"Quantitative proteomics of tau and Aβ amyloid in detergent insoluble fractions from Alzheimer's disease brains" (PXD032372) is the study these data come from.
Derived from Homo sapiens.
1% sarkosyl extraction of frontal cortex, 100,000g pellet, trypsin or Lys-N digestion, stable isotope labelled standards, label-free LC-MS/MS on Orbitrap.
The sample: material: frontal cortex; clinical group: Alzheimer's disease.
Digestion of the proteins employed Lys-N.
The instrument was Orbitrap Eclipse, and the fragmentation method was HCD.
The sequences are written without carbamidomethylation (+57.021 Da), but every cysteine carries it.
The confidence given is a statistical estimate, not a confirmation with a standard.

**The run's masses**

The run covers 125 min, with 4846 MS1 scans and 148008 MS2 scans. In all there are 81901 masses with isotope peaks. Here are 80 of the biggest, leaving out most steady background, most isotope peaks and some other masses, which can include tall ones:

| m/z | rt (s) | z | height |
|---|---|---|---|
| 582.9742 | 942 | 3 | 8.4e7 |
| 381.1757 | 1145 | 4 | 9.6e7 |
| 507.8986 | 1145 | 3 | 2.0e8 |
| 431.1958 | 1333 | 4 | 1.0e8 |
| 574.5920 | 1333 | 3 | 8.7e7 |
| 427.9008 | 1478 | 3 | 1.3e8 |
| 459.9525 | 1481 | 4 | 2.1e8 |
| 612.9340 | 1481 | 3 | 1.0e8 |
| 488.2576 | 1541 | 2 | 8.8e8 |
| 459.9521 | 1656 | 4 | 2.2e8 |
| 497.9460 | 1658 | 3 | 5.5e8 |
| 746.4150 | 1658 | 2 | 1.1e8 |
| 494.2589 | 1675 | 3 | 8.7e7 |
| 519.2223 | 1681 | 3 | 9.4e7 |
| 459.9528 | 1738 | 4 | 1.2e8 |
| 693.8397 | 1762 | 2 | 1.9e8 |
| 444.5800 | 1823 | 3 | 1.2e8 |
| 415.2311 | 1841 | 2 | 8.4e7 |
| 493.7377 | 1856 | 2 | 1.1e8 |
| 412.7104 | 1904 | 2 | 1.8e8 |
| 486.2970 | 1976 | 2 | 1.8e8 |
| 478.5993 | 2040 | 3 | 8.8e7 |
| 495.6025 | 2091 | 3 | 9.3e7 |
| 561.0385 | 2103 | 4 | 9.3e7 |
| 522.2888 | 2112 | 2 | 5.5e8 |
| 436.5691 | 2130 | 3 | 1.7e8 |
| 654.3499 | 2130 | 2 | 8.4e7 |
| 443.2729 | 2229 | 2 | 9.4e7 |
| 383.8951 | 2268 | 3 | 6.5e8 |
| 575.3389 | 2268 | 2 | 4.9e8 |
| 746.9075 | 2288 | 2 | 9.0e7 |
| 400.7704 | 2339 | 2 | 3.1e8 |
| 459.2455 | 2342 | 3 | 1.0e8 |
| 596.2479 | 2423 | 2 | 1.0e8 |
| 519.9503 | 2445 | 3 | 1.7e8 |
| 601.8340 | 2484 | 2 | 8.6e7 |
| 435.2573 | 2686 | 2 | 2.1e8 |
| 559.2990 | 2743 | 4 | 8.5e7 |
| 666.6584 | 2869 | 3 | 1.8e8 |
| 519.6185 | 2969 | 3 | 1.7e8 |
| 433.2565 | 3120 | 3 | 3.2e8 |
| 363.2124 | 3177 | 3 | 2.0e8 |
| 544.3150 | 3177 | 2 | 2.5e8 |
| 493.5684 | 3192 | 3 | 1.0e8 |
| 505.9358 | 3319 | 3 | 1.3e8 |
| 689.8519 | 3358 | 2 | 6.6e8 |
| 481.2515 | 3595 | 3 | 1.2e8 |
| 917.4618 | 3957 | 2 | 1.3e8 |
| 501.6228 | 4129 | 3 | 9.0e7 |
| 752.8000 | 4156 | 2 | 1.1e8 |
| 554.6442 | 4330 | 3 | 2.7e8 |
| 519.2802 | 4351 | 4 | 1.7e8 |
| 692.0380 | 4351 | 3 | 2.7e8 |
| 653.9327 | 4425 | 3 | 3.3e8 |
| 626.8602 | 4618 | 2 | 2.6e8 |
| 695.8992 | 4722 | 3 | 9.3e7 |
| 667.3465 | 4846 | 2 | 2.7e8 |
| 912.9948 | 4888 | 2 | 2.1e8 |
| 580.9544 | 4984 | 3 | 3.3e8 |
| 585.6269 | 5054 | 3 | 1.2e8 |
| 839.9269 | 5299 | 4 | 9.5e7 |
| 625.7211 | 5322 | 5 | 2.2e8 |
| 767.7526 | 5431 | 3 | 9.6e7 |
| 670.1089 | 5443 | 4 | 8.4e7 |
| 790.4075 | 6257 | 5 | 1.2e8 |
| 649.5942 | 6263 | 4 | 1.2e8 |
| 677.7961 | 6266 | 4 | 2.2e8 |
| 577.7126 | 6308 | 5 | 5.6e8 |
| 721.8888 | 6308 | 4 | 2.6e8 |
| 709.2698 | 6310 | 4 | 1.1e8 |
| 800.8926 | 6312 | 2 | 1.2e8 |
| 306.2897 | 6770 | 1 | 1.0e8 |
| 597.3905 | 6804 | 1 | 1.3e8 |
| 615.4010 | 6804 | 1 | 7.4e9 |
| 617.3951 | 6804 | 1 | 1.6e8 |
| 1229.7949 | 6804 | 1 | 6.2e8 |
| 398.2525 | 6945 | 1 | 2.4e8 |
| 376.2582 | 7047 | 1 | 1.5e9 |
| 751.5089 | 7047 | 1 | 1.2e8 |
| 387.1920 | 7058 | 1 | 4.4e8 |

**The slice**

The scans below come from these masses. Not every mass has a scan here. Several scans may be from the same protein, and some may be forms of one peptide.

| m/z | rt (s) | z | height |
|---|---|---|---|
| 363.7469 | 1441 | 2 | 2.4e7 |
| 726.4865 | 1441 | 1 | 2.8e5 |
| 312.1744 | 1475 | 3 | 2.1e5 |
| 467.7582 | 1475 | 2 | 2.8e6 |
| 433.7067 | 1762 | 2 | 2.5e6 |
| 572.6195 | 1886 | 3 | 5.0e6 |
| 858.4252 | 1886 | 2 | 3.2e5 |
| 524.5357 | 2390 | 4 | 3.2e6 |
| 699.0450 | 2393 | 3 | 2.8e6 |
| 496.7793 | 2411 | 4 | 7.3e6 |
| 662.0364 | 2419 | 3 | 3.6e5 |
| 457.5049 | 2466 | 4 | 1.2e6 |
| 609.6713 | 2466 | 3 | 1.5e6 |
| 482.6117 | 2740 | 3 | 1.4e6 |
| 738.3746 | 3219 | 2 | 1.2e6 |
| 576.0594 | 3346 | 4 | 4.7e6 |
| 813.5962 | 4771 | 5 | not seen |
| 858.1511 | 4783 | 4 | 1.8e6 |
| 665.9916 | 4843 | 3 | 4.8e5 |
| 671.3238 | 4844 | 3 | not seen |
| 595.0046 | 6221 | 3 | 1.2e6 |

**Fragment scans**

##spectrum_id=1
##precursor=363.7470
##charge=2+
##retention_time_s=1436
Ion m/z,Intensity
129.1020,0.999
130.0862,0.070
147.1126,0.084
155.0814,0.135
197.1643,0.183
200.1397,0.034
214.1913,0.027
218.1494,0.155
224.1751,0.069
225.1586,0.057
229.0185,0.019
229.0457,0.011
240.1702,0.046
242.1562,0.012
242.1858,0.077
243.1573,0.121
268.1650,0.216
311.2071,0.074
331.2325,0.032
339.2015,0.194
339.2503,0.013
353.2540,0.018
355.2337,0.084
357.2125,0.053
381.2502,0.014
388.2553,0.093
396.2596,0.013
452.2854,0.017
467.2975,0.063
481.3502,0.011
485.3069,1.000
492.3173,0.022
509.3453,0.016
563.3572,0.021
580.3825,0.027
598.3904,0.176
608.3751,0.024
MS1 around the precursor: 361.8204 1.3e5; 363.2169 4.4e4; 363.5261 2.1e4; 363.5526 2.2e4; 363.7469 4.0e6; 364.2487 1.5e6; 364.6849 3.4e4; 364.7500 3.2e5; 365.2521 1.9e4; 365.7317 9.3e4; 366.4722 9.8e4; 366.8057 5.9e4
Peptide candidates:
#1 KLPGIAK [99%]
Source protein: Reticulon-3 (RTN3, O95197)
Fragment ions:
ion	m/z
y(1)	147.1126
y(2)	218.1494
y(3)	331.2325
y(4)	388.2553
y(5)	485.3069
y(5)++	243.1573
y(6)	598.3904
b(2)	242.1858
b(4)	396.2596
b(5)	509.3453
b(6)	580.3825
y(1)-H2O	129.1020
y(1)-NH3	130.0862
y(2)-H2O	200.1397
b(2)-H2O	224.1751
b(2)-NH3	225.1586
b(5)-NH3	492.3173
b(6)-NH3	563.3572
a(2)	214.1913
a(5)	481.3502
p-NH3++	355.2337
PG internal	155.0814
LPG internal	268.1650
PGIA internal	339.2015
LPGI internal	381.2502

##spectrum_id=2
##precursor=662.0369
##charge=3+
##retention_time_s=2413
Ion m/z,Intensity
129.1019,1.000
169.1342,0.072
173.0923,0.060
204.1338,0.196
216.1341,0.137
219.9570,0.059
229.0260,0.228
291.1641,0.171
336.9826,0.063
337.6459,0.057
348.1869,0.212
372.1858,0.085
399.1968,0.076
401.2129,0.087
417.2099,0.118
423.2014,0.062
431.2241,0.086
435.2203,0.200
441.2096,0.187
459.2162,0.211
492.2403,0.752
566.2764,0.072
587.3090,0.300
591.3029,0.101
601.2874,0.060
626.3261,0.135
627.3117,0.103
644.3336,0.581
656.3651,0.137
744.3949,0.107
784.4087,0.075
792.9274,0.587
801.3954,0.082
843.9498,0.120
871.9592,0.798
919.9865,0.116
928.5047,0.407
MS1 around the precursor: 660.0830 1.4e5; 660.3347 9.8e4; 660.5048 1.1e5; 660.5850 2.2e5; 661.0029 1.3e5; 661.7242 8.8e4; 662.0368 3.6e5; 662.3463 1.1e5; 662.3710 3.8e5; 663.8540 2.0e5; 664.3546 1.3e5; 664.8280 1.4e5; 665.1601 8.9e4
Peptide candidates:
#1 KIGTPVKVRFQEAEERP [90%]
Source protein: Heat shock protein 105 kDa (HSPH1, Q92598)
Fragment ions:
ion	m/z
y(3)	401.2129
y(5)	601.2874
y(12)++	744.3949
y(13)++	792.9274
y(15)++	871.9592
y(16)++	928.5047
y(13)-NH3++	784.4087
y(16)-NH3++	919.9865
p-NH3+++	656.3651

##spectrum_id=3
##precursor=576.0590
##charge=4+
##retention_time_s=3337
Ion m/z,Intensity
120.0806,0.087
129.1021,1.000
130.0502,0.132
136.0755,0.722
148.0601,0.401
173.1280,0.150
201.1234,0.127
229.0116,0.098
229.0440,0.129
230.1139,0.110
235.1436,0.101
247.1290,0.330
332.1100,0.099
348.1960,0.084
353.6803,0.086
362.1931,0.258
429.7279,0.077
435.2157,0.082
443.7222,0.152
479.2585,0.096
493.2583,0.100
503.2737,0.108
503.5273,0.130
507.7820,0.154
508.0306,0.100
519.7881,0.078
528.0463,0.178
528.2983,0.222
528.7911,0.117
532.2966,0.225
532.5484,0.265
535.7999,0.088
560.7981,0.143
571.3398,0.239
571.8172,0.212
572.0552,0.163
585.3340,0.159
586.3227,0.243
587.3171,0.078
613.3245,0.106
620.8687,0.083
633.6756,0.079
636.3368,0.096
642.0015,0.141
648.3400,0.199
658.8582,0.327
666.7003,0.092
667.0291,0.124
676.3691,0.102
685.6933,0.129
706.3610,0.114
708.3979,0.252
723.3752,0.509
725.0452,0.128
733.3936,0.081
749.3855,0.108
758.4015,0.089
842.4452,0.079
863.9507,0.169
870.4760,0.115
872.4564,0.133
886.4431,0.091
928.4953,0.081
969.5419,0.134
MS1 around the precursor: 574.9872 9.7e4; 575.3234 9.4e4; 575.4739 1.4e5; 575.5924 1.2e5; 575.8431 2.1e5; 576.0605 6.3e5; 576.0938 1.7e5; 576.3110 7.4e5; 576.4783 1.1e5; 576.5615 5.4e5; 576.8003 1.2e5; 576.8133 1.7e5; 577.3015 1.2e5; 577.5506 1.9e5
Peptide candidates:
#1 KTQIDHYVGIARDQTKSIVE [90%]
Source protein: Reticulon-3 (RTN3, O95197)
Fragment ions:
ion	m/z
y(1)	148.0601
y(2)	247.1290
y(12)++	658.8582
y(13)++	708.3979
y(19)+++	725.0452
b(5)	586.3227
b(6)	723.3752
b(6)++	362.1931
b(7)	886.4431
b(7)++	443.7222
b(8)++	493.2583
b(13)++	749.3855
b(15)++	863.9507
b(18)+++	685.6933
y(1)-H2O	130.0502
b(6)-NH3	706.3610
b(6)-NH3++	353.6803
b(7)-NH3++	435.2157
Y immonium	136.0755

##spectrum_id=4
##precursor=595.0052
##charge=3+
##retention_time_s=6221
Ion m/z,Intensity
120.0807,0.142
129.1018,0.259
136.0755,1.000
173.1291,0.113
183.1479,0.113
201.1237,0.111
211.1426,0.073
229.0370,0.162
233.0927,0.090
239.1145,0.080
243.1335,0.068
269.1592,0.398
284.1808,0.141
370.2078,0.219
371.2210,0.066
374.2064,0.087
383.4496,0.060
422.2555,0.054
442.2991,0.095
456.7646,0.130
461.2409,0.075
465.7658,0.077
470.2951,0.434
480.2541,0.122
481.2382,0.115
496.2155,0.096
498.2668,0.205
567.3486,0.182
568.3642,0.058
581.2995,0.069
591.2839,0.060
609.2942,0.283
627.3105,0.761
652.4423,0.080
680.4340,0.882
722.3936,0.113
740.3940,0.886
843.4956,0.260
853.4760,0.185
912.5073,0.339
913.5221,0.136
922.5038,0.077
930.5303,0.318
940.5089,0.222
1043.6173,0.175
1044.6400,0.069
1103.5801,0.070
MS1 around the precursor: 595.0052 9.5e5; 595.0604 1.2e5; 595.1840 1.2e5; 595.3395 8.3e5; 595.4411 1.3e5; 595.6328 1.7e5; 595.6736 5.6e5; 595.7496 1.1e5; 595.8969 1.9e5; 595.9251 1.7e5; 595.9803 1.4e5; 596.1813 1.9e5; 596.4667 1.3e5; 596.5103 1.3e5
Peptide candidates:
#1 KIEVPLYSLLEQTHL [99%]
Source protein: Heat shock protein 105 kDa (HSPH1, Q92598)
Fragment ions:
ion	m/z
y(2)	269.1592
y(3)	370.2078
y(4)	498.2668
y(5)	627.3105
y(6)	740.3940
y(7)	853.4760
y(8)	940.5089
y(9)	1103.5801
b(4)	470.2951
b(5)	567.3486
b(5)++	284.1808
b(6)	680.4340
b(7)	843.4956
b(7)++	422.2555
b(8)	930.5303
b(8)++	465.7658
b(9)	1043.6173
y(4)-H2O	480.2541
y(4)-NH3	481.2382
y(5)-H2O	609.2942
y(8)-H2O	922.5038
b(8)-H2O++	456.7646
a(4)	442.2991
a(6)	652.4423
SL-CO internal	173.1291
PL-CO internal	183.1479
SL internal	201.1237
PL internal	211.1426
TH internal	239.1145
IE internal	243.1335
PLY internal	374.2064
PLYS internal	461.2409
EQTH internal	496.2155
Y immonium	136.0755

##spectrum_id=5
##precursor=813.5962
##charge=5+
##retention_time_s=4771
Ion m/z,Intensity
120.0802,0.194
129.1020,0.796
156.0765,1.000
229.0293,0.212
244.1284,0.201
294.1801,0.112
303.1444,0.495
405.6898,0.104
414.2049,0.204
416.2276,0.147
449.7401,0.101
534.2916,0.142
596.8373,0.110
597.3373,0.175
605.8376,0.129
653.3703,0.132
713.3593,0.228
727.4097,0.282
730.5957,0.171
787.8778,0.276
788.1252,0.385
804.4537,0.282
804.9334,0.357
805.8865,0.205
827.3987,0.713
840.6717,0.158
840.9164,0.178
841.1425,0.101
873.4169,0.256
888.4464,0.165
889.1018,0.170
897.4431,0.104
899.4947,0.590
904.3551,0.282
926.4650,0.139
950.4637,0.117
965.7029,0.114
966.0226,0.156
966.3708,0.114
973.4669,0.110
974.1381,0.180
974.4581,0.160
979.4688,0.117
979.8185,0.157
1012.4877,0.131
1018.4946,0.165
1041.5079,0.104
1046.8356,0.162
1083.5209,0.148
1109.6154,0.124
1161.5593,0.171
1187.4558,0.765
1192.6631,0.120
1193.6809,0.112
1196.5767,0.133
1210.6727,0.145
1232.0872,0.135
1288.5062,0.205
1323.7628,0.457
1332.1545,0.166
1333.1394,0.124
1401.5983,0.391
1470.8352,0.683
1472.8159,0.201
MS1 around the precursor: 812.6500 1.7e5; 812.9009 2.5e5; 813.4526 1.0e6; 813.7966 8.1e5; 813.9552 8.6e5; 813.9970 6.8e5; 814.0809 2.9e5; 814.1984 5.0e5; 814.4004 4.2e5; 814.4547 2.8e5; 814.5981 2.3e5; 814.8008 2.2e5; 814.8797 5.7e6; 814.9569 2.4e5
Peptide candidates:
#1 KPQGTSNNVSDSSVSLAAGVHCDRPSIPASFPEHPAFLS [90%]
Source protein: Reticulon-3 (RTN3, O95197)
Fragment ions:
ion	m/z
y(5)	534.2916
y(8)	897.4431
y(22)++	1196.5767
y(23)++	1232.0872
y(25)++	1332.1545
y(25)+++	888.4464
y(28)+++	979.4688
y(30)+++	1046.8356
b(7)	713.3593
b(8)	827.3987
b(8)++	414.2049
b(9)	926.4650
b(20)++	950.4637
b(8)-NH3++	405.6898
F immonium	120.0802

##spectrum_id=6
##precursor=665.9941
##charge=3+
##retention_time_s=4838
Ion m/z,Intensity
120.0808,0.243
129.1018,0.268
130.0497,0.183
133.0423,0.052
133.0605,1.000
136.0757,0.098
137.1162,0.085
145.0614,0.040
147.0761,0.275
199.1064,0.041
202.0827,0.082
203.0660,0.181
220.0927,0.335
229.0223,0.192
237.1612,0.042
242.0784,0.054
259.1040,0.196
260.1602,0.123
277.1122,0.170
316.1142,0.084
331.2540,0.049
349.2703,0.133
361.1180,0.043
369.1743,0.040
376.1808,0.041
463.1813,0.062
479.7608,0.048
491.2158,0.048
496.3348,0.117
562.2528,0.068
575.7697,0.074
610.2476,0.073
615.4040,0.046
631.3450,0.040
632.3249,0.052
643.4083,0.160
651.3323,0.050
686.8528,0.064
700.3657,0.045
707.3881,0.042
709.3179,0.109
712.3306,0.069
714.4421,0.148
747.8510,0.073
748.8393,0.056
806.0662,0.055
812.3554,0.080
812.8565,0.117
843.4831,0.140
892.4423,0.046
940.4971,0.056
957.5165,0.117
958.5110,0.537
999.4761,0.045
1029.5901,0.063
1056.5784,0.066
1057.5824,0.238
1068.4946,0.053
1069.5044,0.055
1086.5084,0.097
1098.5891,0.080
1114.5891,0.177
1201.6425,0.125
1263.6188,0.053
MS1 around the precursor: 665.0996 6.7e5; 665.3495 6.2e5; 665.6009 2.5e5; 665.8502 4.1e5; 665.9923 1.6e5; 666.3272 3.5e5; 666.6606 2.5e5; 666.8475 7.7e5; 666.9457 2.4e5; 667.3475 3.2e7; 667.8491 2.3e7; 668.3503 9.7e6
Peptide candidates:
#1 KMNRSQFEELCAELLQ [99%]
Source protein: Heat shock protein 105 kDa (HSPH1, Q92598)
Fragment ions:
ion	m/z
y(1)	147.0761
y(2)	260.1602
b(7)	892.4423
b(9)++	575.7697
b(10)	1263.6188
b(11)++	712.3306
b(12)++	747.8510
b(13)++	812.3554
y(1)-NH3	130.0497
y(9)-H2O	1086.5084
F immonium	120.0808
C(cam) immonium	133.0423
b(13)++ 13C	812.8565

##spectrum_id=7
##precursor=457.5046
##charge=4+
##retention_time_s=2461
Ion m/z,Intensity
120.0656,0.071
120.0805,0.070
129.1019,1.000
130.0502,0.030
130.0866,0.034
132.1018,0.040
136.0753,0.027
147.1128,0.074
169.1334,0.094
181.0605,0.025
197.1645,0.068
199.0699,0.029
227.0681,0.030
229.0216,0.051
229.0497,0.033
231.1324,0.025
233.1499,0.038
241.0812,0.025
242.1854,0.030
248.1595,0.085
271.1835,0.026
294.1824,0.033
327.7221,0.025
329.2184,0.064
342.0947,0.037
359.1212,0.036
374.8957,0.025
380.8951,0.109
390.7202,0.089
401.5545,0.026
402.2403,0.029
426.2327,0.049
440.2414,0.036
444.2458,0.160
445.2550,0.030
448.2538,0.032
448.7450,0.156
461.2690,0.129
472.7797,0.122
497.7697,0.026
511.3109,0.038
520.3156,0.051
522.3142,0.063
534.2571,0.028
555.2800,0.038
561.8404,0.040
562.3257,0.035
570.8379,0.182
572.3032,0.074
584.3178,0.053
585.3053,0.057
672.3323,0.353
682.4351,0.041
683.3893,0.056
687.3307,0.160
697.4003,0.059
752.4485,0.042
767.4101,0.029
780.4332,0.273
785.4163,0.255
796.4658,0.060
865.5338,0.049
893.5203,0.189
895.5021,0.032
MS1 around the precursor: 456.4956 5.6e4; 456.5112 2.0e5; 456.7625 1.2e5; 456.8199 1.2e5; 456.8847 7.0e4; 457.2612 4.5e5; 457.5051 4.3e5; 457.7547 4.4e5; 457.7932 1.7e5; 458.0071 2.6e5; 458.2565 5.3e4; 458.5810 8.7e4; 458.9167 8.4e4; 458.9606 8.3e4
Peptide candidates:
#1 KSLDQDPVVRAQEIKT [99%]
Source protein: Heat shock protein 105 kDa (HSPH1, Q92598)
Fragment ions:
ion	m/z
y(1)	120.0656
y(2)	248.1595
y(8)++	472.7797
y(9)++	522.3142
y(10)++	570.8379
y(10)+++	380.8951
b(3)	329.2184
b(4)	444.2458
b(5)	572.3032
b(6)	687.3307
y(2)-NH3	231.1324
y(10)-H2O++	561.8404
y(10)-NH3++	562.3257
b(4)-H2O	426.2327
b(5)-NH3	555.2800
DQD internal	359.1212
Another precursor seems to contribute: KLSGFSFK (2+, m/z 457.26): y(1) 147.1128, b(2) 242.1854, y(2) 294.1824, y(5) 585.3053, y(6) 672.3323, b(7) 767.4101, y(7) 785.4163

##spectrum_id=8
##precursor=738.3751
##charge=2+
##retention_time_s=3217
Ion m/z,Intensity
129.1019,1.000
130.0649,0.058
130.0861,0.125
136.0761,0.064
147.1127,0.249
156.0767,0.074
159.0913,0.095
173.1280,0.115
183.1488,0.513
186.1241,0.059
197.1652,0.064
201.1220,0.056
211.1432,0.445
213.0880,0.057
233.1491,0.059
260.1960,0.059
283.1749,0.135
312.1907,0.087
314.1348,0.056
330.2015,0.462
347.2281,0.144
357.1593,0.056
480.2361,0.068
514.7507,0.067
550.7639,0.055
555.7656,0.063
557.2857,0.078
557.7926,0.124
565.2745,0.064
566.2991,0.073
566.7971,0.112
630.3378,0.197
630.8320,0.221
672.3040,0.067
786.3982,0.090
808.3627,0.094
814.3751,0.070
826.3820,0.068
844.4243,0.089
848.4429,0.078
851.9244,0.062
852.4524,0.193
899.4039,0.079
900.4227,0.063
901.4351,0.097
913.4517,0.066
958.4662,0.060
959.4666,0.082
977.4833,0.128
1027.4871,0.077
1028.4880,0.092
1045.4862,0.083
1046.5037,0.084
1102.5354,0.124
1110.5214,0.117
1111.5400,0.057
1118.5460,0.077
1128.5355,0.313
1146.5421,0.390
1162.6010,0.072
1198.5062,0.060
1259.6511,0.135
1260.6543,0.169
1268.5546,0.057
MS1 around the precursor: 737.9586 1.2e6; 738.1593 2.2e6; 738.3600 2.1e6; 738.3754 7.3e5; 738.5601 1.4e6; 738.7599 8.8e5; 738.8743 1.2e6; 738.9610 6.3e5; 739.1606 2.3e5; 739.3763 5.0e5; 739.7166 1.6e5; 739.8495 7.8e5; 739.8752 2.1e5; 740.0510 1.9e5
Peptide candidates:
#1 KTPVCSIDGSTPIT [90%]
Source protein: Reticulon-3 (RTN3, O95197)
Fragment ions:
ion	m/z
y(2)	233.1491
y(3)	330.2015
b(8)	901.4351
b(9)	958.4662
b(10)	1045.4862
b(11)	1146.5421
y(3)-H2O	312.1907
y(6)-H2O	557.2857
b(10)-H2O	1027.4871
b(11)-H2O	1128.5355
a(11)	1118.5460
PVC internal	357.1593
PVCSID internal	672.3040
b(10)-H2O 13C	1028.4880

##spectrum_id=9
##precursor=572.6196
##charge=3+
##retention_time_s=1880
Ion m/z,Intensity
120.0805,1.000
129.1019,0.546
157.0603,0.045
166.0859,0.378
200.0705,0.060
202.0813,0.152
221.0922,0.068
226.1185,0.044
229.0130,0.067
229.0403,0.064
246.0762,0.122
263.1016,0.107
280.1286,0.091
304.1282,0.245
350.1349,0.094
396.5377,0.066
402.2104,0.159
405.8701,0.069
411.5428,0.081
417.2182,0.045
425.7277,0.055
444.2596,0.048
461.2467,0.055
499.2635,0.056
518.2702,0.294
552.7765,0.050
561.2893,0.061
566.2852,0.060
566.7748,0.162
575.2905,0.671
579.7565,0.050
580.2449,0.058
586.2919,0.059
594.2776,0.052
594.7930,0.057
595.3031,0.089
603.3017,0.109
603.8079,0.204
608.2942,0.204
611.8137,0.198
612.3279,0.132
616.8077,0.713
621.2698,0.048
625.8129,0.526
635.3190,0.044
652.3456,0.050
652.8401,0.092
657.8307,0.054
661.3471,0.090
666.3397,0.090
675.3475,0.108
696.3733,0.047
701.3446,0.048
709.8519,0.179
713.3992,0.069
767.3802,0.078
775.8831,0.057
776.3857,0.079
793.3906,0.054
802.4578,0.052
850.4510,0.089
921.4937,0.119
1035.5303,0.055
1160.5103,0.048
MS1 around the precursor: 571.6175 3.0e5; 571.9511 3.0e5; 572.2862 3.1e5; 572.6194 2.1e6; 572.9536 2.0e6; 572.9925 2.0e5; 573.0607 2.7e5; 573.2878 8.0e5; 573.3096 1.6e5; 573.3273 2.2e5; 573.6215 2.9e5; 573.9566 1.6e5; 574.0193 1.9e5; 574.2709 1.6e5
Peptide candidates:
#1 KNQQITHANNTVSNF [99%]
Source protein: Heat shock protein 105 kDa (HSPH1, Q92598)
Fragment ions:
ion	m/z
y(1)	166.0859
y(2)	280.1286
b(4)	499.2635
b(6)	713.3992
b(7)	850.4510
b(7)++	425.7277
b(8)	921.4937
b(8)++	461.2467
b(9)	1035.5303
b(9)++	518.2702
b(10)++	575.2905
b(11)++	625.8129
b(12)++	675.3475
b(14)++	775.8831
y(2)-NH3	263.1016
y(3)-NH3	350.1349
b(2)-NH3	226.1185
b(6)-NH3	696.3733
b(7)-NH3++	417.2182
b(10)-H2O++	566.2852
b(10)-NH3++	566.7748
b(11)-H2O++	616.8077
b(12)-H2O++	666.3397
b(13)-H2O++	709.8519
b(14)-NH3++	767.3802
SN internal	202.0813
F immonium	120.0805
b(14)++ 13C	776.3857

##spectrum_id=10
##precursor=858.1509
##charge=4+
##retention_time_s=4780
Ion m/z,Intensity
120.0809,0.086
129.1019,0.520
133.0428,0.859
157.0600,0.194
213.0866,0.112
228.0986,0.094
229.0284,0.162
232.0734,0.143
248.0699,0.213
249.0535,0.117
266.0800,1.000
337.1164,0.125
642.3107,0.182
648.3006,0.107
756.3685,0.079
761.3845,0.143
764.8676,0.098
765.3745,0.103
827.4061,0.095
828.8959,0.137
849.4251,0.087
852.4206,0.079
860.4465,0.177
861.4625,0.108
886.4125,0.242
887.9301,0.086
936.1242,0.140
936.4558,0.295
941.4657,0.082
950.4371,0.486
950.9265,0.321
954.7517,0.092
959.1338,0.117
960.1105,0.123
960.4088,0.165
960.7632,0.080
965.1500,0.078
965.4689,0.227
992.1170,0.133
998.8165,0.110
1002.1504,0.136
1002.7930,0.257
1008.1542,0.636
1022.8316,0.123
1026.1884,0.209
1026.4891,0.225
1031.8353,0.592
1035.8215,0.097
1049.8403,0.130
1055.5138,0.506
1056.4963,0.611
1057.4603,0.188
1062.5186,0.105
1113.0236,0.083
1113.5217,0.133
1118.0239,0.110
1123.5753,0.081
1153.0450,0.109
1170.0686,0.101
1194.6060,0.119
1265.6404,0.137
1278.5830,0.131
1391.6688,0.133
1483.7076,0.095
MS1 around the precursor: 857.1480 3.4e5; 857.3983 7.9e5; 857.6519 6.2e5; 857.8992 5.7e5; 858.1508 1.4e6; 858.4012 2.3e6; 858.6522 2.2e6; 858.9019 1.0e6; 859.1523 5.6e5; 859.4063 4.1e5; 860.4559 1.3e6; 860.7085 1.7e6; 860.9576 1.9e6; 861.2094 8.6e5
Peptide candidates:
#1 KNFEELVSDSELHQDQPDILGRSPASEAACS [99%]
Source protein: Reticulon-3 (RTN3, O95197)
Fragment ions:
ion	m/z
y(2)	266.0800
y(3)	337.1164
b(5)	648.3006
b(6)	761.3845
b(7)	860.4465
b(9)	1062.5186
b(11)	1278.5830
b(12)	1391.6688
b(13)++	764.8676
b(14)++	828.8959
b(15)++	886.4125
b(16)++	950.4371
b(18)++	1056.4963
b(19)++	1113.0236
b(25)+++	936.1242
b(26)+++	965.1500
b(27)+++	1008.1542
b(28)+++	1031.8353
b(29)+++	1055.5138
y(2)-H2O	248.0699
b(13)-NH3++	756.3685
PD internal	213.0866
AC internal	232.0734
F immonium	120.0809
C(cam) immonium	133.0428
b(13)++ 13C	765.3745
b(25)+++ 13C	936.4558
b(19)++ 13C	1113.5217

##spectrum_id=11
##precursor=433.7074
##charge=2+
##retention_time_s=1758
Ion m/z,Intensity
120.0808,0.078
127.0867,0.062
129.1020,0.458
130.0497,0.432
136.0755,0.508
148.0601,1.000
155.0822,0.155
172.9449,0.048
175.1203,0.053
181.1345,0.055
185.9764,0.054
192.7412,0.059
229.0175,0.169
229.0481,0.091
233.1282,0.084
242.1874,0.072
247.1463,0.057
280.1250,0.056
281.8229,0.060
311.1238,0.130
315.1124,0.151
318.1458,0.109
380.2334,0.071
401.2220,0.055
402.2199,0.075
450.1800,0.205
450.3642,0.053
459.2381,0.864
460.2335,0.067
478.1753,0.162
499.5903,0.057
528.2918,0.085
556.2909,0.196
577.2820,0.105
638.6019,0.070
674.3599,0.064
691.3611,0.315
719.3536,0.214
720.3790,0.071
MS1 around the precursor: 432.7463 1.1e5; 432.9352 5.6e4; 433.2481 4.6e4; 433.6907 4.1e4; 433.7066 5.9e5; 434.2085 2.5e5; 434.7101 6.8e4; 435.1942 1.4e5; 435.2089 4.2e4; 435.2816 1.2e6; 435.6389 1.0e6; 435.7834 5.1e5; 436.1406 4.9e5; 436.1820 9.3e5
Peptide candidates:
#1 KLCGPYE [99%]
Source protein: Heat shock protein 105 kDa (HSPH1, Q92598)
Fragment ions:
ion	m/z
y(1)	148.0601
y(2)	311.1238
b(2)	242.1874
b(3)	402.2199
b(4)	459.2381
b(5)	556.2909
b(6)	719.3536
y(1)-H2O	130.0497
a(6)	691.3611
GP-CO internal	127.0867
GP internal	155.0822
CGP internal	315.1124
GPY internal	318.1458
CGPY internal	478.1753
Y immonium	136.0755

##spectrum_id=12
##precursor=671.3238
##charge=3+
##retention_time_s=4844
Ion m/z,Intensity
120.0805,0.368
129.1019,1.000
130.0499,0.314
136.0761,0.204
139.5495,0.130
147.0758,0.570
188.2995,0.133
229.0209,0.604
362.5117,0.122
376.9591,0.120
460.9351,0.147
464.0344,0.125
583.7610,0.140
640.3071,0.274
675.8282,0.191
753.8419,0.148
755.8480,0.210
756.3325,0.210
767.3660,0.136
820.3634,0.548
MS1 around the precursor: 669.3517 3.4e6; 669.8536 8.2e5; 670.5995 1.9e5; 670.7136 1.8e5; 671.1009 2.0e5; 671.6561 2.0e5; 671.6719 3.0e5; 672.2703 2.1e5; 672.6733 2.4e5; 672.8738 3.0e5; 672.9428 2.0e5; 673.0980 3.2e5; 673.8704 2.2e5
Compared with scan 6, this peptide measures about 15.99 Da heavier. The peaks in common include scan 6's y(1). Moved by the same mass, divided by the ion's charge: scan 6's b(9)++ to 583.7610, b(12)++ to 755.8480, b(13)++ to 820.3634.
Peptide candidates:
#1 KM[+15.9949]NRSQFEELCAELLQ [90%]
Source protein: Heat shock protein 105 kDa (HSPH1, Q92598)
Fragment ions:
ion	m/z
y(1)	147.0758
b(9)++	583.7610
b(10)++	640.3071
b(12)++	755.8480
b(13)++	820.3634
y(1)-NH3	130.0499
F immonium	120.0805

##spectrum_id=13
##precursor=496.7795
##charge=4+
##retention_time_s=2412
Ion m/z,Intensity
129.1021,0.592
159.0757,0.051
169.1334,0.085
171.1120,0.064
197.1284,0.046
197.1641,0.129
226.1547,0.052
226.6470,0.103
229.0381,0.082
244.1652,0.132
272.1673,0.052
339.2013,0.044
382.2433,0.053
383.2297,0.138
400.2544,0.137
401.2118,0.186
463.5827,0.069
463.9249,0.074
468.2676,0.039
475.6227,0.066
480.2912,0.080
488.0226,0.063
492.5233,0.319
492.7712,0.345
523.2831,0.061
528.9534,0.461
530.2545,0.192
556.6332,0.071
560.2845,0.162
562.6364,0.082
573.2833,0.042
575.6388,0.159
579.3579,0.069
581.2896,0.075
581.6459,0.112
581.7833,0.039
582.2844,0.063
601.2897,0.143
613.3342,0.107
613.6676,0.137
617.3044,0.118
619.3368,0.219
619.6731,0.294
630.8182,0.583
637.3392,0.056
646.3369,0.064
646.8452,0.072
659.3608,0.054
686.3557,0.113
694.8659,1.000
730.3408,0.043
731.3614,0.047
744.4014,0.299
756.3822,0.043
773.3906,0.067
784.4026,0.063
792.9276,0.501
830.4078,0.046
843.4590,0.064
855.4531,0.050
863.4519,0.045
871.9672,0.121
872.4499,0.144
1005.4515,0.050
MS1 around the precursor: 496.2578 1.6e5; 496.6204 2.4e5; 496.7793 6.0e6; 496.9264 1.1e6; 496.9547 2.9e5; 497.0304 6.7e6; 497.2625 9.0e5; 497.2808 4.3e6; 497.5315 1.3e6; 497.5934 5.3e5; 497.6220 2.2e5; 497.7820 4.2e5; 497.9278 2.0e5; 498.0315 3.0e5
Same neutral mass as scan 2, at another charge and at about the same time. Shared peaks include that scan's y(3), y(5), y(12)++, y(13)++ and y(15)++.
Peptide candidates:
#1 KIGTPVKVRFQEAEERP [99%]
Source protein: Heat shock protein 105 kDa (HSPH1, Q92598)
Fragment ions:
ion	m/z
y(2)	272.1673
y(3)	401.2118
y(4)	530.2545
y(5)	601.2897
y(6)	730.3408
y(8)	1005.4515
y(9)++	581.2896
y(10)++	630.8182
y(11)++	694.8659
y(11)+++	463.5827
y(12)++	744.4014
y(13)++	792.9276
y(13)+++	528.9534
y(14)++	843.4590
y(14)+++	562.6364
y(15)++	871.9672
y(15)+++	581.6459
y(16)+++	619.3368
b(4)	400.2544
y(11)-NH3++	686.3557
y(13)-NH3++	784.4026
y(15)-NH3++	863.4519
b(4)-H2O	382.2433
b(4)-NH3	383.2297
b(5)-NH3	480.2912
b(6)-NH3	579.3579
p-NH3++++	492.5233
GT internal	159.0757
PV-CO internal	169.1334
IG internal	171.1120
PV internal	197.1284
p-NH3++++ 13C	492.7712
y(16)+++ 13C	619.6731

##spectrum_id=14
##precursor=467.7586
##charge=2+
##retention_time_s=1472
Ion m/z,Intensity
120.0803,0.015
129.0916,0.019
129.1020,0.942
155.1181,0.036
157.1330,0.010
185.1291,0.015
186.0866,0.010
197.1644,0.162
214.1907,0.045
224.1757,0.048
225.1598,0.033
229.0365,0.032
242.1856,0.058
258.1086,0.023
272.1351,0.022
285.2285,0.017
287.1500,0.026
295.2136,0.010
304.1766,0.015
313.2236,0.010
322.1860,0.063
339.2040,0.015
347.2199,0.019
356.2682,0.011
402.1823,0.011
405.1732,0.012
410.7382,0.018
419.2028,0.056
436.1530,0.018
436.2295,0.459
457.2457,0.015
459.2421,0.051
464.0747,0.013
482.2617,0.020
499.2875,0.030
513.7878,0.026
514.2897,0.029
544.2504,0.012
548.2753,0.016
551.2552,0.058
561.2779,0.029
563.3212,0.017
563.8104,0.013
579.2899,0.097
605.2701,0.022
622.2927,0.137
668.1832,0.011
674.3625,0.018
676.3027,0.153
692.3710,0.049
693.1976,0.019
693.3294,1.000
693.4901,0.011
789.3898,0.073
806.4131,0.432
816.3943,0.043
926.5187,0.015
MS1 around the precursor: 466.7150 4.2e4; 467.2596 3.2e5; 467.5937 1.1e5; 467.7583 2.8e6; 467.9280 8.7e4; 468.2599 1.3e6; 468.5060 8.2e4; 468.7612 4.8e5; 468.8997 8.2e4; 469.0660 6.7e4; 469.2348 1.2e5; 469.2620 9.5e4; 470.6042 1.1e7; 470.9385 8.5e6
Peptide candidates:
#1 KIAADFRN [99%]
Source protein: Heat shock protein 105 kDa (HSPH1, Q92598)
Fragment ions:
ion	m/z
y(3)	436.2295
y(4)	551.2552
y(5)	622.2927
y(6)	693.3294
y(7)	806.4131
b(2)	242.1856
b(3)	313.2236
b(5)	499.2875
y(2)-NH3	272.1351
y(3)-NH3	419.2028
y(5)-NH3	605.2701
y(6)-NH3	676.3027
y(7)-NH3	789.3898
b(2)-H2O	224.1757
b(2)-NH3	225.1598
b(3)-H2O	295.2136
b(5)-NH3	482.2617
a(2)	214.1907
a(3)	285.2285
p-NH3++	459.2421
IA-CO internal	157.1330
IA internal	185.1291
AAD internal	258.1086
FR internal	304.1766
AADF internal	405.1732
F immonium	120.0803

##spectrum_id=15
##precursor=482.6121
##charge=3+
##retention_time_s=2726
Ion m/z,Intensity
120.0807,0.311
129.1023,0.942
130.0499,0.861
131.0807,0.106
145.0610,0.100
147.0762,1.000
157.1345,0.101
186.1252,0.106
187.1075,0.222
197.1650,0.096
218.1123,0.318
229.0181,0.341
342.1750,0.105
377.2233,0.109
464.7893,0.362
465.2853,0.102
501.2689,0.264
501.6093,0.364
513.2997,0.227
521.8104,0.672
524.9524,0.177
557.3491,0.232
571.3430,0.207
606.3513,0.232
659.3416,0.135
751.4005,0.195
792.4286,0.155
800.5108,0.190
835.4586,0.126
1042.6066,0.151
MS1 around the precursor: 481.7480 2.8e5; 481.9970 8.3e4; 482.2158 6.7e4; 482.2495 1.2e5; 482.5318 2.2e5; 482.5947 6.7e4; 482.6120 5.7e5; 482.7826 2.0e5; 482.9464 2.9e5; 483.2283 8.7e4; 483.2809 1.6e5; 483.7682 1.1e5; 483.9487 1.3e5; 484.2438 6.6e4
Peptide candidates:
#1 KIGRFVVQNVSAQ [99%]
Source protein: Heat shock protein 105 kDa (HSPH1, Q92598)
Fragment ions:
ion	m/z
y(1)	147.0762
y(2)	218.1123
b(7)	800.5108
b(8)++	464.7893
b(9)	1042.6066
b(9)++	521.8104
b(10)++	571.3430
y(1)-NH3	130.0499
b(9)-NH3++	513.2997
b(11)-NH3++	606.3513
VS internal	187.1075
VQN internal	342.1750
F immonium	120.0807

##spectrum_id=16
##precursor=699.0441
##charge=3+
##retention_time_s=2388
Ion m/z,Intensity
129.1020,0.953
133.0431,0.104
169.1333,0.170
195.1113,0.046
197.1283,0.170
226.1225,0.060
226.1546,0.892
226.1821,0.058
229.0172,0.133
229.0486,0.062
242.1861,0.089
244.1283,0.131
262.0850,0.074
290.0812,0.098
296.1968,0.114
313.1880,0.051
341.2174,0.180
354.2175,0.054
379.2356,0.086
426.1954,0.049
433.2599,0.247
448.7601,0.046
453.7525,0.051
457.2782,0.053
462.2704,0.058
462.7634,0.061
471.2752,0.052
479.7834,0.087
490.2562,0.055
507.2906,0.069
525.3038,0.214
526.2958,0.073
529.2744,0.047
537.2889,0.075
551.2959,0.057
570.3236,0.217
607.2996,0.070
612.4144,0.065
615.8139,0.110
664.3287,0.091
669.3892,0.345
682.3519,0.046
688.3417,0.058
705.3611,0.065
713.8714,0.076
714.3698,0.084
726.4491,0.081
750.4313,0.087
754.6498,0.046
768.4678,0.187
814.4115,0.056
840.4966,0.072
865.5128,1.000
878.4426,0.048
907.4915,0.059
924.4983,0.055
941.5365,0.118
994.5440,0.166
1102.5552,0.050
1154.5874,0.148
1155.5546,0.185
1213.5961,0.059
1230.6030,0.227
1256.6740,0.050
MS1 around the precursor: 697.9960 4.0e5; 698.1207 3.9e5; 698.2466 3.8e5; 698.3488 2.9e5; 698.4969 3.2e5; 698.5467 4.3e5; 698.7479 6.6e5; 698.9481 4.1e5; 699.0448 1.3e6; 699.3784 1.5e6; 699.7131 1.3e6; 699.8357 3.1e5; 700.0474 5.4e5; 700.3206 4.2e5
Peptide candidates:
#1 KIKELNNTCEPVVTQPKP [99%]
Source protein: Heat shock protein 105 kDa (HSPH1, Q92598)
Fragment ions:
ion	m/z
y(3)	341.2174
y(5)	570.3236
y(6)	669.3892
y(7)	768.4678
y(8)	865.5128
y(8)++	433.2599
y(9)	994.5440
y(10)	1154.5874
b(2)	242.1861
b(5)	612.4144
b(6)	726.4491
b(7)	840.4966
b(8)	941.5365
b(8)++	471.2752
b(9)++	551.2959
b(10)	1230.6030
b(10)++	615.8139
b(11)++	664.3287
b(12)++	713.8714
y(2)-H2O	226.1546
b(8)-NH3	924.4983
b(8)-H2O++	462.2704
b(8)-NH3++	462.7634
b(10)-NH3	1213.5961
b(10)-NH3++	607.2996
b(12)-NH3++	705.3611
PV-CO internal	169.1333
PV internal	197.1283
TC internal	262.0850
CE internal	290.0812
PVV internal	296.1968
PVVTQ internal	525.3038
C(cam) immonium	133.0431
b(12)++ 13C	714.3698

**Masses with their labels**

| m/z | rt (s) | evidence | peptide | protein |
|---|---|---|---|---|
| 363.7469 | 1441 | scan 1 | KLPGIAK | RTN3 |
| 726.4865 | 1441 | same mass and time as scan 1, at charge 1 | KLPGIAK | RTN3 |
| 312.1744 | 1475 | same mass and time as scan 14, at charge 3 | KIAADFRN | HSPH1 |
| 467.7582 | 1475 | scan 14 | KIAADFRN | HSPH1 |
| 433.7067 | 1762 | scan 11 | KLCGPYE | HSPH1 |
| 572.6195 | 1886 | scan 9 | KNQQITHANNTVSNF | HSPH1 |
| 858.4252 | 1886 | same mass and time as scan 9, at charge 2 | KNQQITHANNTVSNF | HSPH1 |
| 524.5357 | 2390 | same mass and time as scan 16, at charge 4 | KIKELNNTCEPVVTQPKP | HSPH1 |
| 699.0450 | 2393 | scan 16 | KIKELNNTCEPVVTQPKP | HSPH1 |
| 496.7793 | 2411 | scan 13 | KIGTPVKVRFQEAEERP | HSPH1 |
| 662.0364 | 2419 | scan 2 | KIGTPVKVRFQEAEERP | HSPH1 |
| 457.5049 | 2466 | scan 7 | KSLDQDPVVRAQEIKT | HSPH1 |
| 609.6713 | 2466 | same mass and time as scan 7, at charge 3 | KSLDQDPVVRAQEIKT | HSPH1 |
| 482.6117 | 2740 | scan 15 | KIGRFVVQNVSAQ | HSPH1 |
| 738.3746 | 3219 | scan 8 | KTPVCSIDGSTPIT | RTN3 |
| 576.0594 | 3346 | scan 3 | KTQIDHYVGIARDQTKSIVE | RTN3 |
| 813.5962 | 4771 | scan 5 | KPQGTSNNVSDSSVSLAAGVHCDRPSIPASFPEHPAFLS | RTN3 |
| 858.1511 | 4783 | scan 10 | KNFEELVSDSELHQDQPDILGRSPASEAACS | RTN3 |
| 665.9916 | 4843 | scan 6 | KMNRSQFEELCAELLQ | HSPH1 |
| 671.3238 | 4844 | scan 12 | KM[+15.9949]NRSQFEELCAELLQ | HSPH1 |
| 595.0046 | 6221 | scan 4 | KIEVPLYSLLEQTHL | HSPH1 |

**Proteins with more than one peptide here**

- Scans 1, 3, 5, 8 and 10: 5 peptides of Reticulon-3 (RTN3, O95197). These scans cover residues 132-170, 386-399, 553-583, 998-1017 and 1022-1028 of its 1032 residues.
- Scans 2, 4, 6, 7, 9, 11, 12, 13, 14, 15 and 16: 9 peptides of Heat shock protein 105 kDa (HSPH1, Q92598). These scans cover residues 53-67, 300-330, 458-470, 648-654, 697-713, 728-735 and 772-805 of its 858 residues.